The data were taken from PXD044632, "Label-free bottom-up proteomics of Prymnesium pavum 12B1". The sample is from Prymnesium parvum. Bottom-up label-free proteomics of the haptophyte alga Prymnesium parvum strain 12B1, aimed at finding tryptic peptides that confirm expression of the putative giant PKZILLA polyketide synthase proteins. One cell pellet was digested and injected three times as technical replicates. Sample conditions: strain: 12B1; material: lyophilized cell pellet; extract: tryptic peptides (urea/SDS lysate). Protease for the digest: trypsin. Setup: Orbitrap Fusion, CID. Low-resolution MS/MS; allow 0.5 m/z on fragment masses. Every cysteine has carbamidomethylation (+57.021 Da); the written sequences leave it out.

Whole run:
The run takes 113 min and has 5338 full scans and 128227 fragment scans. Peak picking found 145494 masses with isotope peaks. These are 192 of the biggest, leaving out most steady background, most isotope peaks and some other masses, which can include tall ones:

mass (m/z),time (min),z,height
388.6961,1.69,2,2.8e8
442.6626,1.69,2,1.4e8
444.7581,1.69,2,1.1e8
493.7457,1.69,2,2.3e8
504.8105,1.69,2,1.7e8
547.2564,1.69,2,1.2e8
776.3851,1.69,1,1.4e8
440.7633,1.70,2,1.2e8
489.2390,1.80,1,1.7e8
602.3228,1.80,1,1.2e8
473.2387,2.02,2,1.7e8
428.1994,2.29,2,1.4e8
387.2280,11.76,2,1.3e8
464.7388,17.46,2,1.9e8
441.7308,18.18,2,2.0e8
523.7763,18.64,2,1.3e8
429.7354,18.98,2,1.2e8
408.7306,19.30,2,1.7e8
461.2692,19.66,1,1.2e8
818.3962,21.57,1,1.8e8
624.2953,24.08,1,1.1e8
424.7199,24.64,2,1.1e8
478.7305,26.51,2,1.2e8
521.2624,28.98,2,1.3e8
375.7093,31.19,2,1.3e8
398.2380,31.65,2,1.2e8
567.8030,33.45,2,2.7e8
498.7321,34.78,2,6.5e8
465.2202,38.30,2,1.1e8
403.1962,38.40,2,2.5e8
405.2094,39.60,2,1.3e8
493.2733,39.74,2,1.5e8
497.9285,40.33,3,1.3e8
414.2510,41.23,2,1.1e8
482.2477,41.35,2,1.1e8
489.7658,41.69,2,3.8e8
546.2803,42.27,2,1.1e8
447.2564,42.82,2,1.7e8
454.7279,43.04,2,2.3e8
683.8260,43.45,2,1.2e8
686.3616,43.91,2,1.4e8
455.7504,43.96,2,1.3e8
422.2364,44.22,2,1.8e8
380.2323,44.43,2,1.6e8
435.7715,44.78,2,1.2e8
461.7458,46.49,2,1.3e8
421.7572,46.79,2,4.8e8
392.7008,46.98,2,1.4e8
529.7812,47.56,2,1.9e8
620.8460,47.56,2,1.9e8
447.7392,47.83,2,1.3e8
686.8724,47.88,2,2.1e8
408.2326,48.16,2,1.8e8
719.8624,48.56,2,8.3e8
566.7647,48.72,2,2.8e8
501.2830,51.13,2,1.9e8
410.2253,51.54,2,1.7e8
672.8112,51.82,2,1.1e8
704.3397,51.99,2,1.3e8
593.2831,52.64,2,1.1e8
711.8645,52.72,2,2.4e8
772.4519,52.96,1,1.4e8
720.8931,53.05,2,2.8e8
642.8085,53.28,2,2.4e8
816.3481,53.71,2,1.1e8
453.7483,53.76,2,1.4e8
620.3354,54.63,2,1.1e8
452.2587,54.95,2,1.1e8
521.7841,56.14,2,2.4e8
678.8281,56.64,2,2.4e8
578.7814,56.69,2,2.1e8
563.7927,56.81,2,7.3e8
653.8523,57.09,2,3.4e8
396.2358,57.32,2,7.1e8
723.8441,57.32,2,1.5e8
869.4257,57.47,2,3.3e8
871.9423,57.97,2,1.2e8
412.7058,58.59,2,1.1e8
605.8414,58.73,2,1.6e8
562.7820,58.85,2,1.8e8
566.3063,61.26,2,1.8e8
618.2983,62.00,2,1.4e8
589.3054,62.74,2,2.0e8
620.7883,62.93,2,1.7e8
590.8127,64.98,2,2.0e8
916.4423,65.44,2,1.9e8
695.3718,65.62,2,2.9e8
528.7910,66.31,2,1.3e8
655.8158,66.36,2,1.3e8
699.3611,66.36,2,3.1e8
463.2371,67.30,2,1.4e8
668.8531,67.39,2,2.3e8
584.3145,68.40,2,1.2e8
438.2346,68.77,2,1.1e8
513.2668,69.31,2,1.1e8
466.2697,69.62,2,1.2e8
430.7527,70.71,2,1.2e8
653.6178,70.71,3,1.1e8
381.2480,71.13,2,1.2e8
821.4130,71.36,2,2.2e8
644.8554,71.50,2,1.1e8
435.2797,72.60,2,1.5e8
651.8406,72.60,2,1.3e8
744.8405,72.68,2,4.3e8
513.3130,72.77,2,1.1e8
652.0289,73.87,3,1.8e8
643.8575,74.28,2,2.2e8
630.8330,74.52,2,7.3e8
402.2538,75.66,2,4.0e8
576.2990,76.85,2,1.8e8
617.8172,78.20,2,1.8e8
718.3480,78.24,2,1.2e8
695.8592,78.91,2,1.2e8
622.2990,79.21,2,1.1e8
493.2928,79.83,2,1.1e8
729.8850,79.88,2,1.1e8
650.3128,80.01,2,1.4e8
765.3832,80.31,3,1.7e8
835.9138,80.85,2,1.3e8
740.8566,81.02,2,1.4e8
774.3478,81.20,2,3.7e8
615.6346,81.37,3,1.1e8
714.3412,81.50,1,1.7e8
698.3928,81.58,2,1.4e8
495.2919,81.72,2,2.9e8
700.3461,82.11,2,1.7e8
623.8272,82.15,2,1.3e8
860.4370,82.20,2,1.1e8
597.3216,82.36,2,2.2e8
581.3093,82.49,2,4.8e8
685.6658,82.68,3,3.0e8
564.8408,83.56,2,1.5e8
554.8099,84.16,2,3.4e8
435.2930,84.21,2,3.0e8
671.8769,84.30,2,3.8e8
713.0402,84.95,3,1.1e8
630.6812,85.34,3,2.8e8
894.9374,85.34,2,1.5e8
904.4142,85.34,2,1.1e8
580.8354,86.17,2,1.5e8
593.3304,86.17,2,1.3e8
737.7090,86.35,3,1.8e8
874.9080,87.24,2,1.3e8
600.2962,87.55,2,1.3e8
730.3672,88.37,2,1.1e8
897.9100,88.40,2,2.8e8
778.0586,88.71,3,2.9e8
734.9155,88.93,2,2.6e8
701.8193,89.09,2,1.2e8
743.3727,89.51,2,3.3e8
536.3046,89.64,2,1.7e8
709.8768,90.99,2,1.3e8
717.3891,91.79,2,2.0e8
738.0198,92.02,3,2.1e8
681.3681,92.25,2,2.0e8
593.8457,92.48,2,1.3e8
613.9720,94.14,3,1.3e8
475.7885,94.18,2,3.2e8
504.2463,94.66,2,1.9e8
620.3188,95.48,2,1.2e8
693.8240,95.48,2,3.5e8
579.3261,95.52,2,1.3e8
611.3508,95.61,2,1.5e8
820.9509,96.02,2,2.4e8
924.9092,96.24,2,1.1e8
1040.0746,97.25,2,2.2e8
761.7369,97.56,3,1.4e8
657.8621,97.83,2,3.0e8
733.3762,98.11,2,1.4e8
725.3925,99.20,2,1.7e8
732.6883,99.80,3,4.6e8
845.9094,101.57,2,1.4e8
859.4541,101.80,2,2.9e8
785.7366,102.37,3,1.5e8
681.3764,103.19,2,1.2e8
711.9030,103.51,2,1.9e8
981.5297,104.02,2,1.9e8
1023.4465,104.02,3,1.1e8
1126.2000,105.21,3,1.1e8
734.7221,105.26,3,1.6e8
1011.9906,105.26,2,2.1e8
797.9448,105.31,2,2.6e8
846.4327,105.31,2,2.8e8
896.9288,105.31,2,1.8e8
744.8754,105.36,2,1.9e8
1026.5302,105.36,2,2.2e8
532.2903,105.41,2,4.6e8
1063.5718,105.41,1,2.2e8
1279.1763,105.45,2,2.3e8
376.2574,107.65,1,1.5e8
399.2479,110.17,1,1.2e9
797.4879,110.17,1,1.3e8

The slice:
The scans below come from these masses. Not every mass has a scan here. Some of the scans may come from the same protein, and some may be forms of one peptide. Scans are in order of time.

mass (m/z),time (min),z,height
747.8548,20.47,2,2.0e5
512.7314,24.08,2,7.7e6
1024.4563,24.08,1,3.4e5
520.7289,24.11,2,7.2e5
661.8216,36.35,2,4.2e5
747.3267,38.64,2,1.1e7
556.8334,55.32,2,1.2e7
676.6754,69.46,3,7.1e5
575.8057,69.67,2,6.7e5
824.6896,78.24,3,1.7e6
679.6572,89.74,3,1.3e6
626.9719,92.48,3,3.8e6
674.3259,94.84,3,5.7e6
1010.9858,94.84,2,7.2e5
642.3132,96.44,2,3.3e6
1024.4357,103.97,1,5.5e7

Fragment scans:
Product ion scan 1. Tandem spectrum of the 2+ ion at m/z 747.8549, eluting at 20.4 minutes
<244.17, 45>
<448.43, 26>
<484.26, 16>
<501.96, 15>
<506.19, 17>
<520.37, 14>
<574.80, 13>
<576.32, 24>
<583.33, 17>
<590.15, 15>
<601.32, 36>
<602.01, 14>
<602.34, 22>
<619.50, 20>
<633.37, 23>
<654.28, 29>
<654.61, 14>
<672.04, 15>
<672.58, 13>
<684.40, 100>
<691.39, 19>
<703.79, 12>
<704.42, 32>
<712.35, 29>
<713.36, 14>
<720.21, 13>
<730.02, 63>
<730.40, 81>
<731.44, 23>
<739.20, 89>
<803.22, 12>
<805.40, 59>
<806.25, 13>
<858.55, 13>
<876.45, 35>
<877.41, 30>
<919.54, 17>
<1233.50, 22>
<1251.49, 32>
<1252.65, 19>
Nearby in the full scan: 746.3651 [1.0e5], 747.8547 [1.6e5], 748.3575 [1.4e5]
Candidate: TTSETVATQQGM[+15.9949]PK
Posterior probability: 0.99
Not ruled out: none
From: Cation/H+ exchanger transmembrane domain-containing protein (AB1Y20_016835, A0AB34ID18)
Annotation: y2 (244.17), y4 (448.43), b5 (520.37), y5 (576.32), b6-H2O (601.32), b6 (619.50), y6 (704.42), p-H2O^2+ (739.20), y7 (805.40), y7 iso1 (806.25), y8-H2O (858.55), y8 (876.45), b9 (919.54), b12-H2O (1233.50), b12 (1251.49), b12 iso1 (1252.65)

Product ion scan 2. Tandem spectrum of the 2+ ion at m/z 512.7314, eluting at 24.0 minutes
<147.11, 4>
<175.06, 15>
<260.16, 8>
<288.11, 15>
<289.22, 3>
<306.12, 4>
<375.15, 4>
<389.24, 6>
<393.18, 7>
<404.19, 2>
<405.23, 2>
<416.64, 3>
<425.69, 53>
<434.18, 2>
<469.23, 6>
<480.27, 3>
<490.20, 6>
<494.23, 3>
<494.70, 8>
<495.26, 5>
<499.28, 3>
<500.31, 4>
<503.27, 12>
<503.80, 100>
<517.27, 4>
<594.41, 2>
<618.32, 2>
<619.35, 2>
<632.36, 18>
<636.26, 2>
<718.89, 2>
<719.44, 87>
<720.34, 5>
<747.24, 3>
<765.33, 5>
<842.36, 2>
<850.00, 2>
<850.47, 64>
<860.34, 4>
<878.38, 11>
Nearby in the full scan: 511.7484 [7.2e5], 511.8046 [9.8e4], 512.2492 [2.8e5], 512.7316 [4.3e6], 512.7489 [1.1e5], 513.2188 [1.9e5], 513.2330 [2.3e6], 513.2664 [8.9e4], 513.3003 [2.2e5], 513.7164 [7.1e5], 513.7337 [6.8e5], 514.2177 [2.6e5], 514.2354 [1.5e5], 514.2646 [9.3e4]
Candidate: SSMSDQELK
Posterior probability: 0.99
Not ruled out: none
From: Cation/H+ exchanger transmembrane domain-containing protein (AB1Y20_016835, A0AB34ID18)
Annotation: b2 (175.06), y2 (260.16), b3-H2O (288.11), b3 (306.12), b4-H2O (375.15), y3 (389.24), b4 (393.18), y7^2+ (425.69), y8^2+ (469.23), a5 (480.27), b5-H2O (490.20), y4-H2O (499.28), y4-NH3 (500.31), p-H2O^2+ (503.80), y4 (517.27), b6-H2O (618.32), b6-NH3 (619.35), y5 (632.36), b6 (636.26), y6 (719.44), y6 iso1 (720.34), b7-H2O (747.24), b7 (765.33), y7 (850.47), b8-H2O (860.34), b8 (878.38)

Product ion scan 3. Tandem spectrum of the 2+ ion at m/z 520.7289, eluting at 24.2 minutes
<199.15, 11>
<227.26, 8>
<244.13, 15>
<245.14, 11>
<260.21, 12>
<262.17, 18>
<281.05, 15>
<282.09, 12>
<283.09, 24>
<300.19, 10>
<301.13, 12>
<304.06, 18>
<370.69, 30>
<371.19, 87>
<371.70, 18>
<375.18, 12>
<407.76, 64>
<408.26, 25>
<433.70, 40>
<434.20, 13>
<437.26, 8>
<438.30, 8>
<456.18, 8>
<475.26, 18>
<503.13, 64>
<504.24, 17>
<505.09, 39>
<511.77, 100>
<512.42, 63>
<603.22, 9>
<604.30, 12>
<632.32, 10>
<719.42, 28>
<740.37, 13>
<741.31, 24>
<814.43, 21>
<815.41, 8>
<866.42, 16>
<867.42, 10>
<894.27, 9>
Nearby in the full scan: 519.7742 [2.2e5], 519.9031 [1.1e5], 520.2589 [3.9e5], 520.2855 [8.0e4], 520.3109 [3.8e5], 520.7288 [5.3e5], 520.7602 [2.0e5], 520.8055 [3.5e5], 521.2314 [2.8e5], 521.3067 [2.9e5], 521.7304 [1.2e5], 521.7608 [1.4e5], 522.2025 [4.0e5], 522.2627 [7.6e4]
Against scan 2, the neutral mass is about 15.99 Da heavier. The peaks in common include scan 2's y2, y5 and y6. Moved by the same mass, divided by the ion's charge: scan 2's b8 to 894.27, y7 to 866.42, y7^2+ to 433.70.
Candidate: SSM[+15.9949]SDQELK
Posterior probability: 0.99
Not ruled out: none
From: Cation/H+ exchanger transmembrane domain-containing protein (AB1Y20_016835, A0AB34ID18)
Annotation: y2 (260.21), b3-H2O (304.06), y7^2+ (433.70), p-H2O^2+ (511.77), y5 (632.32), y6 (719.42), y7 (866.42), y7 iso1 (867.42), b8 (894.27)

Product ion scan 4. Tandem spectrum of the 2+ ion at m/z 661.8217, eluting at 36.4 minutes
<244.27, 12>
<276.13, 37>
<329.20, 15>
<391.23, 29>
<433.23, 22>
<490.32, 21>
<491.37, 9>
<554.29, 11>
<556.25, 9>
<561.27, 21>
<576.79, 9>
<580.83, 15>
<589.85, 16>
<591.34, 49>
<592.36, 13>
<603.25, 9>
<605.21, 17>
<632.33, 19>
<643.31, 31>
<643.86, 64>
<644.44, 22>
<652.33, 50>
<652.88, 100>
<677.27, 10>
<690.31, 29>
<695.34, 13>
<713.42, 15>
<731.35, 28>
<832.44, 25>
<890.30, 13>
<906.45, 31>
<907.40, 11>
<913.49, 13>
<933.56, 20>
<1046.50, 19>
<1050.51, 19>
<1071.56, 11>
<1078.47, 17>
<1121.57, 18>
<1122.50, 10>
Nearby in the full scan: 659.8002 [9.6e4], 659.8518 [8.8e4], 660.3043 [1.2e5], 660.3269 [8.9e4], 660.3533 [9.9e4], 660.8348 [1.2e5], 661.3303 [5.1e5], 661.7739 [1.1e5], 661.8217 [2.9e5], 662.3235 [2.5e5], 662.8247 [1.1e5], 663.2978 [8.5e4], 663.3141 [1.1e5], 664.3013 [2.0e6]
Candidate: GSSGTTTQDDLIK
Posterior probability: 0.90
Not ruled out: none
From: Protein S-acyltransferase (AB1Y20_012686, A0AB34IKK0)
Annotation: y11^2+ (589.85), y5 (603.25), p-H2O^2+ (652.88), y6-H2O (713.42), y6 (731.35), y7 (832.44), y8 (933.56), b11-NH3 (1046.50)

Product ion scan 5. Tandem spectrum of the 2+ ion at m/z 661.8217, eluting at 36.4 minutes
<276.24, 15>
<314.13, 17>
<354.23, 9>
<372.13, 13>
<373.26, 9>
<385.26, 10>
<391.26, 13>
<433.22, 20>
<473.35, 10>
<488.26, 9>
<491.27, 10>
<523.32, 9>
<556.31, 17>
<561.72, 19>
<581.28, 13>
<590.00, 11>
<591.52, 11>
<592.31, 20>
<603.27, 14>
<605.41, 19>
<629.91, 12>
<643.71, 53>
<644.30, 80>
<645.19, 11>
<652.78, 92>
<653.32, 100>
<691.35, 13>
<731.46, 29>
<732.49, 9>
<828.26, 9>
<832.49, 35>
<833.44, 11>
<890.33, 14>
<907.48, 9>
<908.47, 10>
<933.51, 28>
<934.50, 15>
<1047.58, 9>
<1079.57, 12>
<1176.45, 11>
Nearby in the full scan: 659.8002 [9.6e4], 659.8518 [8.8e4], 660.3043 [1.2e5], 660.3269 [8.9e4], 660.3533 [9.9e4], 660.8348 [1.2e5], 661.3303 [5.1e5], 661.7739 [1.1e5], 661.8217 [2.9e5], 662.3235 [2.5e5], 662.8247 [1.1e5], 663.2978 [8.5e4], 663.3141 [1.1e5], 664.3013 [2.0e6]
Same precursor as scan 4 and at about the same time. Shared peaks include scan 4's y5, y6, y7, y8 and y11^2+.
Candidate: GSSGTTTQDDLIK
Posterior probability: 0.99
Not ruled out: none
From: Protein S-acyltransferase (AB1Y20_012686, A0AB34IKK0)
Annotation: b5-H2O (372.13), y4 (488.26), b6 (491.27), y11^2+ (590.00), b7 (592.31), y5 (603.27), p-H2O^2+ (653.32), y6 (731.46), y6 iso1 (732.49), y7 (832.49), y7 iso1 (833.44), y8 (933.51), y8 iso1 (934.50), b12 (1176.45)

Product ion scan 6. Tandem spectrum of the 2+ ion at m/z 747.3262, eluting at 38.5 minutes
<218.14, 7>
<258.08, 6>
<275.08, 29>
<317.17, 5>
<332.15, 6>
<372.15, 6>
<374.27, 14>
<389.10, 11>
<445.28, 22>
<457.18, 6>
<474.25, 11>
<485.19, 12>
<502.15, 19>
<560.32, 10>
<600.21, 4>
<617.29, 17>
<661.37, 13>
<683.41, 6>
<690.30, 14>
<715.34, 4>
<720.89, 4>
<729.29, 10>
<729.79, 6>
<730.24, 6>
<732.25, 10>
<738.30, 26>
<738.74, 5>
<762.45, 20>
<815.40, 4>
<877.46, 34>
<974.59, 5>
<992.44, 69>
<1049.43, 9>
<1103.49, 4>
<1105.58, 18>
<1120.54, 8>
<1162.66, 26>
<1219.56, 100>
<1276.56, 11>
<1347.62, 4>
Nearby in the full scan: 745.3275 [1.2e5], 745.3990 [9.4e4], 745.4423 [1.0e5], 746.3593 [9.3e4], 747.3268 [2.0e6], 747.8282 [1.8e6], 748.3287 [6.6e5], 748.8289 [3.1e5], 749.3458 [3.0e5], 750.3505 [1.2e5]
Candidate: NCGGLDDTTDAGVAK
Posterior probability: 0.99
Not ruled out: none
From: Cation/H+ exchanger transmembrane domain-containing protein (AB1Y20_016835, A0AB34ID18)
Annotation: y2 (218.14), b2-NH3 (258.08), b2 (275.08), y3 (317.17), b3 (332.15), b4-NH3 (372.15), y4 (374.27), b4 (389.10), y5 (445.28), a5 (474.25), b5-NH3 (485.19), b5 (502.15), y6 (560.32), b6-NH3 (600.21), b6 (617.29), y7 (661.37), y14^2+ (690.30), b7-NH3 (715.34), b7 (732.25), p-H2O^2+ (738.30), y8 (762.45), b8-H2O (815.40), y9 (877.46), y10-H2O (974.59), y10 (992.44), b10 (1049.43), b11-NH3 (1103.49), y11 (1105.58), b11 (1120.54), y12 (1162.66), y13 (1219.56), b13 (1276.56), b14 (1347.62)

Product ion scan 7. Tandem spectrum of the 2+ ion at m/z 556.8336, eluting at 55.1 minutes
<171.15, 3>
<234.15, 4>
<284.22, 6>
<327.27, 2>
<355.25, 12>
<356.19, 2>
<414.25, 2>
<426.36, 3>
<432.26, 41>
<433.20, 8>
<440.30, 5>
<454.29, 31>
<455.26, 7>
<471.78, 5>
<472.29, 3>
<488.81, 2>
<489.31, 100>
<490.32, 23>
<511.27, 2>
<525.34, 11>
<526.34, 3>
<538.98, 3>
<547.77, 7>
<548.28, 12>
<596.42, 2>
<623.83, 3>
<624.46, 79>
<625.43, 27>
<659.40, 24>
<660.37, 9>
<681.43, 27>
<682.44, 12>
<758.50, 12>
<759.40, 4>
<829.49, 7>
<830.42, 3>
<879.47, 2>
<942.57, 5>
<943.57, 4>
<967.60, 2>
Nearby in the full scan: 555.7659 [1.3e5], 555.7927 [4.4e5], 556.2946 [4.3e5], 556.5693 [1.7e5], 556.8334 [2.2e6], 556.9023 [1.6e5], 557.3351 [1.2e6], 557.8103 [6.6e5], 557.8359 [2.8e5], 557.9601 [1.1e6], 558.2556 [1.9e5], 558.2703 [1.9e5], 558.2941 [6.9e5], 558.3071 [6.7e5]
Candidate: AVLAVVAGPTSK
Posterior probability: 0.98
Not ruled out: none
From: Cation/H+ exchanger transmembrane domain-containing protein (AB1Y20_016835, A0AB34ID18)
Annotation: b2 (171.15), y2 (234.15), b3 (284.22), a4 (327.27), b4 (355.25), b4 iso1 (356.19), y4-H2O (414.25), a5 (426.36), y4 (432.26), y4 iso1 (433.20), b5 (454.29), b5 iso1 (455.26), y10^2+ (471.78), y5-NH3 (472.29), y5 (489.31), y5 iso1 (490.32), a6 (525.34), p-H2O^2+ (547.77), a7 (596.42), b7 (624.46), b7 iso1 (625.43), y7 (659.40), y7 iso1 (660.37), b8 (681.43), b8 iso1 (682.44), y8 (758.50), y8 iso1 (759.40), y9 (829.49), y9 iso1 (830.42), b10 (879.47), y10 (942.57), y10 iso1 (943.57)

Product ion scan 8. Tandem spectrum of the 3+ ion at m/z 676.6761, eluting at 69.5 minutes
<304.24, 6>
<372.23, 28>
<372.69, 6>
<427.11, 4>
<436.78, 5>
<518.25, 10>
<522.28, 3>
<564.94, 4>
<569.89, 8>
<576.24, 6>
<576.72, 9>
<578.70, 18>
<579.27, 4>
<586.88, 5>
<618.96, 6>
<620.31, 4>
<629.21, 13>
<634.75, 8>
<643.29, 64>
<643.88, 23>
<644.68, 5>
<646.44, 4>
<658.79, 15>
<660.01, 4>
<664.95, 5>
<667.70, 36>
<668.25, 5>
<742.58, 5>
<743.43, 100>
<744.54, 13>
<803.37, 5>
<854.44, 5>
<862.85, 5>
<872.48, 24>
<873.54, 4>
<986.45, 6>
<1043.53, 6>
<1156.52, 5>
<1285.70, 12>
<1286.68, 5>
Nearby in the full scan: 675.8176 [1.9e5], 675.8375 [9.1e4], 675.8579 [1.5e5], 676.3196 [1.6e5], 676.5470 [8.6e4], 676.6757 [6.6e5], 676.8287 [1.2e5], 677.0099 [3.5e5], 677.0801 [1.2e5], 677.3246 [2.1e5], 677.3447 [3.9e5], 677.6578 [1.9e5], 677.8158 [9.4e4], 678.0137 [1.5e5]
Candidate: LRETLEDEGLEPQTIER
Posterior probability: 0.99
Not ruled out: none
From: CWF21 domain-containing protein (AB1Y20_021034, A0AB34JK63)
Annotation: y2 (304.24), y7^2+ (436.78), y4 (518.25), b10-H2O^2+ (569.89), b10^2+ (578.70), b11^2+ (643.29), y5 (646.44), b6 (742.58), y6 (743.43), y6 iso1 (744.54), y7 (872.48), y7 iso1 (873.54), b8 (986.45), b9 (1043.53), b10 (1156.52), b11 (1285.70)

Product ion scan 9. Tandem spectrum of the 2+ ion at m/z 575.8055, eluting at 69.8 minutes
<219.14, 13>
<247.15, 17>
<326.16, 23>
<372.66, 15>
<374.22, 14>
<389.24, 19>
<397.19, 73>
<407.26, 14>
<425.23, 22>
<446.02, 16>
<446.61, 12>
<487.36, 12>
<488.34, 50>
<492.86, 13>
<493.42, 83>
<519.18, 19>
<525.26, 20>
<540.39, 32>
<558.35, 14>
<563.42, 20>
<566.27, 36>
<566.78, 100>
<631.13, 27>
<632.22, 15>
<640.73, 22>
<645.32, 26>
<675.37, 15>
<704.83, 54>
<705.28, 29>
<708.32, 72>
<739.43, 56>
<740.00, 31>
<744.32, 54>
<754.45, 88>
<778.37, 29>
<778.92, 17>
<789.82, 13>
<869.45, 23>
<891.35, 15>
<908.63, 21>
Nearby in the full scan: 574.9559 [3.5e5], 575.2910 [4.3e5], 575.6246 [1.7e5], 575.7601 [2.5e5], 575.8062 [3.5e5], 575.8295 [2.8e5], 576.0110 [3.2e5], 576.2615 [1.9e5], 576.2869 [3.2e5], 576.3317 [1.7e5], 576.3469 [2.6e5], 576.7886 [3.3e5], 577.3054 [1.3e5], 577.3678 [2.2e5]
Candidate: EITVGYVVDR
Posterior probability: 0.90
Not ruled out: none
From: Uncharacterized protein (AB1Y20_016191, A0AB34IE25)
Annotation: b3-H2O or y5^2+ (326.16), y3 (389.24), b4-H2O (425.23), y4 (488.34), p-H2O^2+ (566.78), b6-H2O (645.32), y6 (708.32), y8 (908.63)

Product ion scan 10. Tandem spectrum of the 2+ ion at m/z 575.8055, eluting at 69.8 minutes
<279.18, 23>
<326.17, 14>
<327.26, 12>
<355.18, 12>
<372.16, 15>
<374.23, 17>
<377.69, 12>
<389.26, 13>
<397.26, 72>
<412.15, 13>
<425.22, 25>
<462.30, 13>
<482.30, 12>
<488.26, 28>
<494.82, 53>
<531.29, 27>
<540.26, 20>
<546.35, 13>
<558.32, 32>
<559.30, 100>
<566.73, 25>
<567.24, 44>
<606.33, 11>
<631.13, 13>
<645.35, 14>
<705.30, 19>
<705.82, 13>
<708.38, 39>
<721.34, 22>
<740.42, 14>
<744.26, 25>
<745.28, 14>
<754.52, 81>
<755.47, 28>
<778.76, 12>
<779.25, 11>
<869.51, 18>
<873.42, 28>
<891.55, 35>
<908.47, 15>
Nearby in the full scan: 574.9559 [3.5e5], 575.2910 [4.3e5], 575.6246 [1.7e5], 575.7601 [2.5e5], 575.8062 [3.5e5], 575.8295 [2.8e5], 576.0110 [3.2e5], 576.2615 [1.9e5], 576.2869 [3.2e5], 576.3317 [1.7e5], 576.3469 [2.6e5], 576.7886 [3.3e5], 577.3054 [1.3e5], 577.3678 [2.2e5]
The same precursor as scan 9 and at about the same time. Recurring here: that scan's y3, y4, y6 and y8.
Candidate: EITVGYVVDR
Posterior probability: 0.95
Not ruled out: none
From: Uncharacterized protein (AB1Y20_016191, A0AB34IE25)
Annotation: b3-H2O or y5^2+ (326.17), y3-NH3 (372.16), y3 (389.26), b4-H2O (425.22), b5-H2O (482.30), y4 (488.26), p-H2O^2+ (566.73), b6-H2O (645.35), y6 (708.38), b7-H2O (744.26), b7-H2O iso1 (745.28), y8 (908.47)

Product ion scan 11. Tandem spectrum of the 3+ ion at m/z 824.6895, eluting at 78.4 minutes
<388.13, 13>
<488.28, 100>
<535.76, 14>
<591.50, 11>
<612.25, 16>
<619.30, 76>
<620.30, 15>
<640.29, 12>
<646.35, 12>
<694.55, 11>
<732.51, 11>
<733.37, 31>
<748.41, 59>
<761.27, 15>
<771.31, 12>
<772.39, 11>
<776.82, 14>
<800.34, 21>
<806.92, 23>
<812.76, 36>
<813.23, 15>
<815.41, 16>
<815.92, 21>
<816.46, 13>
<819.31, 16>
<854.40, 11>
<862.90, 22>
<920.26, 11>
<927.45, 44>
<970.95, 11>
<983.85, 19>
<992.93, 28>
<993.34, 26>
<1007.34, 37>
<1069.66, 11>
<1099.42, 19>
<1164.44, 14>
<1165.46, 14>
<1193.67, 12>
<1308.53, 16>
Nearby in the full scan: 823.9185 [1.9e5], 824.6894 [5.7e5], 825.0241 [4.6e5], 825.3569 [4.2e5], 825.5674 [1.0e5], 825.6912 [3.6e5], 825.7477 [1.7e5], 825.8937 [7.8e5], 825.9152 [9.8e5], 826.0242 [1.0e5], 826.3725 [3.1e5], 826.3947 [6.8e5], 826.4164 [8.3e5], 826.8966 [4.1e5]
Candidate: LNCKPYDSSVDWSTAEMPDEK
Posterior probability: 0.99
Not ruled out: none
From: Uncharacterized protein (AB1Y20_016191, A0AB34IE25)
Annotation: b3 (388.13), y4 (488.28), y5 (619.30), y5 iso1 (620.30), b11^2+ (640.29), b12^2+ (733.37), y6 (748.41), b13^2+ (776.82), y7 (819.31), b15^2+ (862.90), y8 (920.26), b16^2+ (927.45), b17^2+ (992.93), y9 (1007.34), b19^2+ (1099.42), b10 (1164.44), y10 (1193.67), y11 (1308.53)

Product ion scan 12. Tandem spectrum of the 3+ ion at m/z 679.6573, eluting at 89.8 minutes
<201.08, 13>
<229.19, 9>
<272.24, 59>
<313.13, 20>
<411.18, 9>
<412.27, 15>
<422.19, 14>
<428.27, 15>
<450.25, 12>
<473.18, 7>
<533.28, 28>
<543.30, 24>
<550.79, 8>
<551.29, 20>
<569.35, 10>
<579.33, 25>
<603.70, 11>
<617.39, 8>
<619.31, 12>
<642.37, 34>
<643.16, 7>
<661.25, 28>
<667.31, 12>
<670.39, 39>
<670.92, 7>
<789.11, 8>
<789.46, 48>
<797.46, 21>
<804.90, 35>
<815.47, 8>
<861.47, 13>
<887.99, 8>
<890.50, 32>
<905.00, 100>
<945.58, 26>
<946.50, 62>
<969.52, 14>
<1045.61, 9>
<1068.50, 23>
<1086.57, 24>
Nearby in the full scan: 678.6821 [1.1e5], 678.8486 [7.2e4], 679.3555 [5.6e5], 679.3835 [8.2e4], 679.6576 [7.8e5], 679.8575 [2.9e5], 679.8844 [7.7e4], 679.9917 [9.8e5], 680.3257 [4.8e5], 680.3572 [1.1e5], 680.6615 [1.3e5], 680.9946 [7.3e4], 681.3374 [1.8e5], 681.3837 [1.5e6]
Candidate: DISLEELTM[+15.9949]EDKVDEVR
Posterior probability: 0.90
Not ruled out: none
From: Cation/H+ exchanger transmembrane domain-containing protein (AB1Y20_016835, A0AB34ID18)
Annotation: a2 (201.08), b2 (229.19), b4-H2O (411.18), y15^3+ (603.70), y5 (617.39), y10^2+ (619.31), y13^2+ (804.90), y14^2+ (861.47), y15^2+ (905.00)

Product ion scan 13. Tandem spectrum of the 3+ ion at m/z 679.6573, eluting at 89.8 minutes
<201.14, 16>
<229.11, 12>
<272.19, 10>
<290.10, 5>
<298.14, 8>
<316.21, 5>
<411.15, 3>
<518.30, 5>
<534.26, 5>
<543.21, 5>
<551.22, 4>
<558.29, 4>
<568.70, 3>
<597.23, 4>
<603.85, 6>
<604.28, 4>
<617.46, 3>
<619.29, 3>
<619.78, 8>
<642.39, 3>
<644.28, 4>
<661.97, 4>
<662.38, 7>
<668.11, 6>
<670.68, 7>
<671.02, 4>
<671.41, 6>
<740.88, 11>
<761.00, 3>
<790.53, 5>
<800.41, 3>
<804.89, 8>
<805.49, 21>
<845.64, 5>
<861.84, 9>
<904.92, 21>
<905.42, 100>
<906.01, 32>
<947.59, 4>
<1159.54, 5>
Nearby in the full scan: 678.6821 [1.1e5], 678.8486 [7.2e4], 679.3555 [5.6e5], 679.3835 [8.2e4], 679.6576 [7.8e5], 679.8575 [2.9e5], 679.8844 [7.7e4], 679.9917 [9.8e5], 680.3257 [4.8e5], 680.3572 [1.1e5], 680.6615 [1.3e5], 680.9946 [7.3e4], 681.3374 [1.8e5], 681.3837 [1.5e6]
Same precursor as scan 12 and at about the same time. The peaks in common include that scan's b2, y5, y10^2+, y13^2+, y14^2+, y15^2+ and y15^3+.
Candidate: DISLEELTM[+15.9949]EDKVDEVR
Posterior probability: 0.99
Not ruled out: none
From: Cation/H+ exchanger transmembrane domain-containing protein (AB1Y20_016835, A0AB34ID18)
Annotation: a2 (201.14), b2 (229.11), b3-H2O (298.14), b3 (316.21), y4 (518.30), b5 (558.29), y15^3+ (603.85), y5 (617.46), y10^2+ (619.78), b7 (800.41), y13^2+ (804.89), y14^2+ (861.84), y15^2+ (905.42), b10-H2O (1159.54)

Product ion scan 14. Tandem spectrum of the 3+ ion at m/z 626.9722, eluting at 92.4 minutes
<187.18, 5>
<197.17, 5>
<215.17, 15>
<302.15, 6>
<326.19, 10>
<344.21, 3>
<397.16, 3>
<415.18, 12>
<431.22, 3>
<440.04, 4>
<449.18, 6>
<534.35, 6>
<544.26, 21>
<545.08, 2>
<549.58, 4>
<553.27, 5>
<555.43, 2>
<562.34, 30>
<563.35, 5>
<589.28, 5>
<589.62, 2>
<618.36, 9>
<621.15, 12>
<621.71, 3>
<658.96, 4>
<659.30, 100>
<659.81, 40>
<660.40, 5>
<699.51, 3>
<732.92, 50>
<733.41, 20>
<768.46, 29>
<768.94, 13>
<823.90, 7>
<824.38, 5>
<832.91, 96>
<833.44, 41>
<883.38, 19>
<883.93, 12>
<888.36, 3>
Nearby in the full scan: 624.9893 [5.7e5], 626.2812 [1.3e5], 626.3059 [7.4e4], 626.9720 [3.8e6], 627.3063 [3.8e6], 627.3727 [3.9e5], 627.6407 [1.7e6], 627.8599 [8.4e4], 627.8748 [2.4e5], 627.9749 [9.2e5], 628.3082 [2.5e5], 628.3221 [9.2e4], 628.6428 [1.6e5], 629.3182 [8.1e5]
Candidate: ITEAFPDLNSNFHAFR
Posterior probability: 0.99
Not ruled out: none
From: Uncharacterized protein (AB1Y20_016191, A0AB34IE25)
Annotation: a2 (187.18), b2 (215.17), b3-H2O (326.19), b3 (344.21), b4-H2O (397.16), b4 (415.18), a5 (534.35), b5-H2O or y9-H2O^2+ (544.26), y9^2+ (553.27), b5 (562.34), b5 iso1 (563.35), p-H2O^3+ (621.15), y11^2+ (659.81), y12^2+ (732.92), y13^2+ (768.46), y14^2+ (832.91), y15^2+ (883.38)

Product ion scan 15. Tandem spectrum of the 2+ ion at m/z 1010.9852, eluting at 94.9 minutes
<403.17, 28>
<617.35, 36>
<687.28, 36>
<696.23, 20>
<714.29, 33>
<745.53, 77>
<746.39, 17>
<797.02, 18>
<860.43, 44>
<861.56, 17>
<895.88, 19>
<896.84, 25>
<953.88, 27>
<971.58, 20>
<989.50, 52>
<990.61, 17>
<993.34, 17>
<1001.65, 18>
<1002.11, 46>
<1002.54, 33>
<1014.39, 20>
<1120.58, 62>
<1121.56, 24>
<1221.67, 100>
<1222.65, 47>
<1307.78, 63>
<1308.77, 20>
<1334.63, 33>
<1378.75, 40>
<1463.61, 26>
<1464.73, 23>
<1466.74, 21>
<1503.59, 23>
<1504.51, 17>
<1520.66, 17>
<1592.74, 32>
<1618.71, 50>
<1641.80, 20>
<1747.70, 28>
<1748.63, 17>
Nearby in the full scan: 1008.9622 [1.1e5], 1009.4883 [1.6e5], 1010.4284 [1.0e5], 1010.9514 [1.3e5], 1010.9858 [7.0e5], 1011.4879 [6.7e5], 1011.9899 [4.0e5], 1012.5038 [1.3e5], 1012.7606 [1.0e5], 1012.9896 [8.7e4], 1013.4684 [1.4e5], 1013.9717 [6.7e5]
Compared with scan 12, this peptide measures about 15.99 Da lighter. Shared peaks include that scan's y5. Shifted by that mass, divided by the ion's charge: that scan's y13^2+ to 797.02, y15^2+ to 896.84.
Candidate: DISLEELTMEDKVDEVR
Posterior probability: 0.99
Not ruled out: none
From: Cation/H+ exchanger transmembrane domain-containing protein (AB1Y20_016835, A0AB34ID18)
Annotation: y3 (403.17), y5 (617.35), b6 (687.28), y6 (745.53), y6 iso1 (746.39), y13^2+ (797.02), y7 (860.43), y7 iso1 (861.56), y15^2+ (896.84), y16^2+ (953.88), y8 (989.50), y8 iso1 (990.61), p-H2O^2+ (1002.11), b9-H2O (1014.39), y9 (1120.58), y9 iso1 (1121.56), y10 (1221.67), y10 iso1 (1222.65), y11 (1334.63), y12 (1463.61), y12 iso1 (1464.73), b13 (1503.59), b13 iso1 (1504.51), y13 (1592.74), b14 (1618.71), b15 (1747.70), b15 iso1 (1748.63)

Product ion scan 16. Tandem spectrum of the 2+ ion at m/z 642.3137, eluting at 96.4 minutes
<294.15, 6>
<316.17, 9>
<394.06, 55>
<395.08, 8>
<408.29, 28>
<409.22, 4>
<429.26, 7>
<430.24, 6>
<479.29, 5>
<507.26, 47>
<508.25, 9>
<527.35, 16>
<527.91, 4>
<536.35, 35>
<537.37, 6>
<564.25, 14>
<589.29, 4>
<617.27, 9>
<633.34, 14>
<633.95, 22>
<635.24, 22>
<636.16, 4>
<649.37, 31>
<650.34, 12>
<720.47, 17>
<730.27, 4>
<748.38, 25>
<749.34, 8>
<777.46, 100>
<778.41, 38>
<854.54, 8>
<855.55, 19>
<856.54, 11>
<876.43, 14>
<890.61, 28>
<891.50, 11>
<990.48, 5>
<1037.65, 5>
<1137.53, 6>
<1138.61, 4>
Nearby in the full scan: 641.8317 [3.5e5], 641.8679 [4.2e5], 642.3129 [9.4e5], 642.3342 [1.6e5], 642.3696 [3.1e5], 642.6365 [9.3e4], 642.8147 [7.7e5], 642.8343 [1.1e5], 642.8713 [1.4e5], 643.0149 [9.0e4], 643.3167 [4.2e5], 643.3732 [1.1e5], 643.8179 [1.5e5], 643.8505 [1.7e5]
Candidate: DDYLGALQNFK
Posterior probability: 0.99
Not ruled out: none
From: Uncharacterized protein (AB1Y20_016191, A0AB34IE25)
Annotation: y2 (294.15), b3 (394.06), b3 iso1 (395.08), y3 (408.29), y3 iso1 (409.22), a4 (479.29), b4 (507.26), b4 iso1 (508.25), y9^2+ (527.35), y4 (536.35), y4 iso1 (537.37), b5 (564.25), b6-H2O (617.27), p-H2O^2+ (633.34), b6 (635.24), b6 iso1 (636.16), y5 (649.37), y5 iso1 (650.34), y6 (720.47), b7-H2O (730.27), b7 (748.38), b7 iso1 (749.34), y7 (777.46), y7 iso1 (778.41), b8 (876.43), y8 (890.61), y8 iso1 (891.50), b9 (990.48), b10 (1137.53), b10 iso1 (1138.61)

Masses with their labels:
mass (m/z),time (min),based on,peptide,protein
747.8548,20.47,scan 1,TTSETVATQQGM[+15.9949]PK,Cation/H+ exchanger transmembrane domain-containing protein (A0AB34ID18)
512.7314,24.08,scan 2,SSMSDQELK,Cation/H+ exchanger transmembrane domain-containing protein (A0AB34ID18)
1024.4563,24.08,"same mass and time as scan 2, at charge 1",SSMSDQELK,Cation/H+ exchanger transmembrane domain-containing protein (A0AB34ID18)
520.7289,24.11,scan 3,SSM[+15.9949]SDQELK,Cation/H+ exchanger transmembrane domain-containing protein (A0AB34ID18)
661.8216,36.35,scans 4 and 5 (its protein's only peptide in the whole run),GSSGTTTQDDLIK,Protein S-acyltransferase (A0AB34IKK0) (rests on one peptide)
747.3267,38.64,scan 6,NCGGLDDTTDAGVAK,Cation/H+ exchanger transmembrane domain-containing protein (A0AB34ID18)
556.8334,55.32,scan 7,AVLAVVAGPTSK,Cation/H+ exchanger transmembrane domain-containing protein (A0AB34ID18)
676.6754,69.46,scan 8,LRETLEDEGLEPQTIER,CWF21 domain-containing protein (A0AB34JK63)
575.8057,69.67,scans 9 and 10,EITVGYVVDR,Uncharacterized protein (A0AB34IE25)
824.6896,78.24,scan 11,LNCKPYDSSVDWSTAEMPDEK,Uncharacterized protein (A0AB34IE25)
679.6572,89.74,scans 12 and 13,DISLEELTM[+15.9949]EDKVDEVR,Cation/H+ exchanger transmembrane domain-containing protein (A0AB34ID18)
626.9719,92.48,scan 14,ITEAFPDLNSNFHAFR,Uncharacterized protein (A0AB34IE25)
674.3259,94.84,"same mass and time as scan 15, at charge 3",DISLEELTMEDKVDEVR,Cation/H+ exchanger transmembrane domain-containing protein (A0AB34ID18)
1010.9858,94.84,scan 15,DISLEELTMEDKVDEVR,Cation/H+ exchanger transmembrane domain-containing protein (A0AB34ID18)
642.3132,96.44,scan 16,DDYLGALQNFK,Uncharacterized protein (A0AB34IE25)
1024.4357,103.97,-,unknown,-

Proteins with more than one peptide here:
- Scans 1, 2, 3, 6, 7, 12, 13 and 15: 5 peptides of Cation/H+ exchanger transmembrane domain-containing protein (AB1Y20_016835, A0AB34ID18). These scans cover residues 414-427, 462-476, 596-607, 611-619 and 624-640 of its 675 residues.
- Scans 9, 10, 11, 14 and 16: 4 peptides of Uncharacterized protein (AB1Y20_016191, A0AB34IE25). These scans cover residues 31-51, 106-132 and 185-194 of its 251 residues.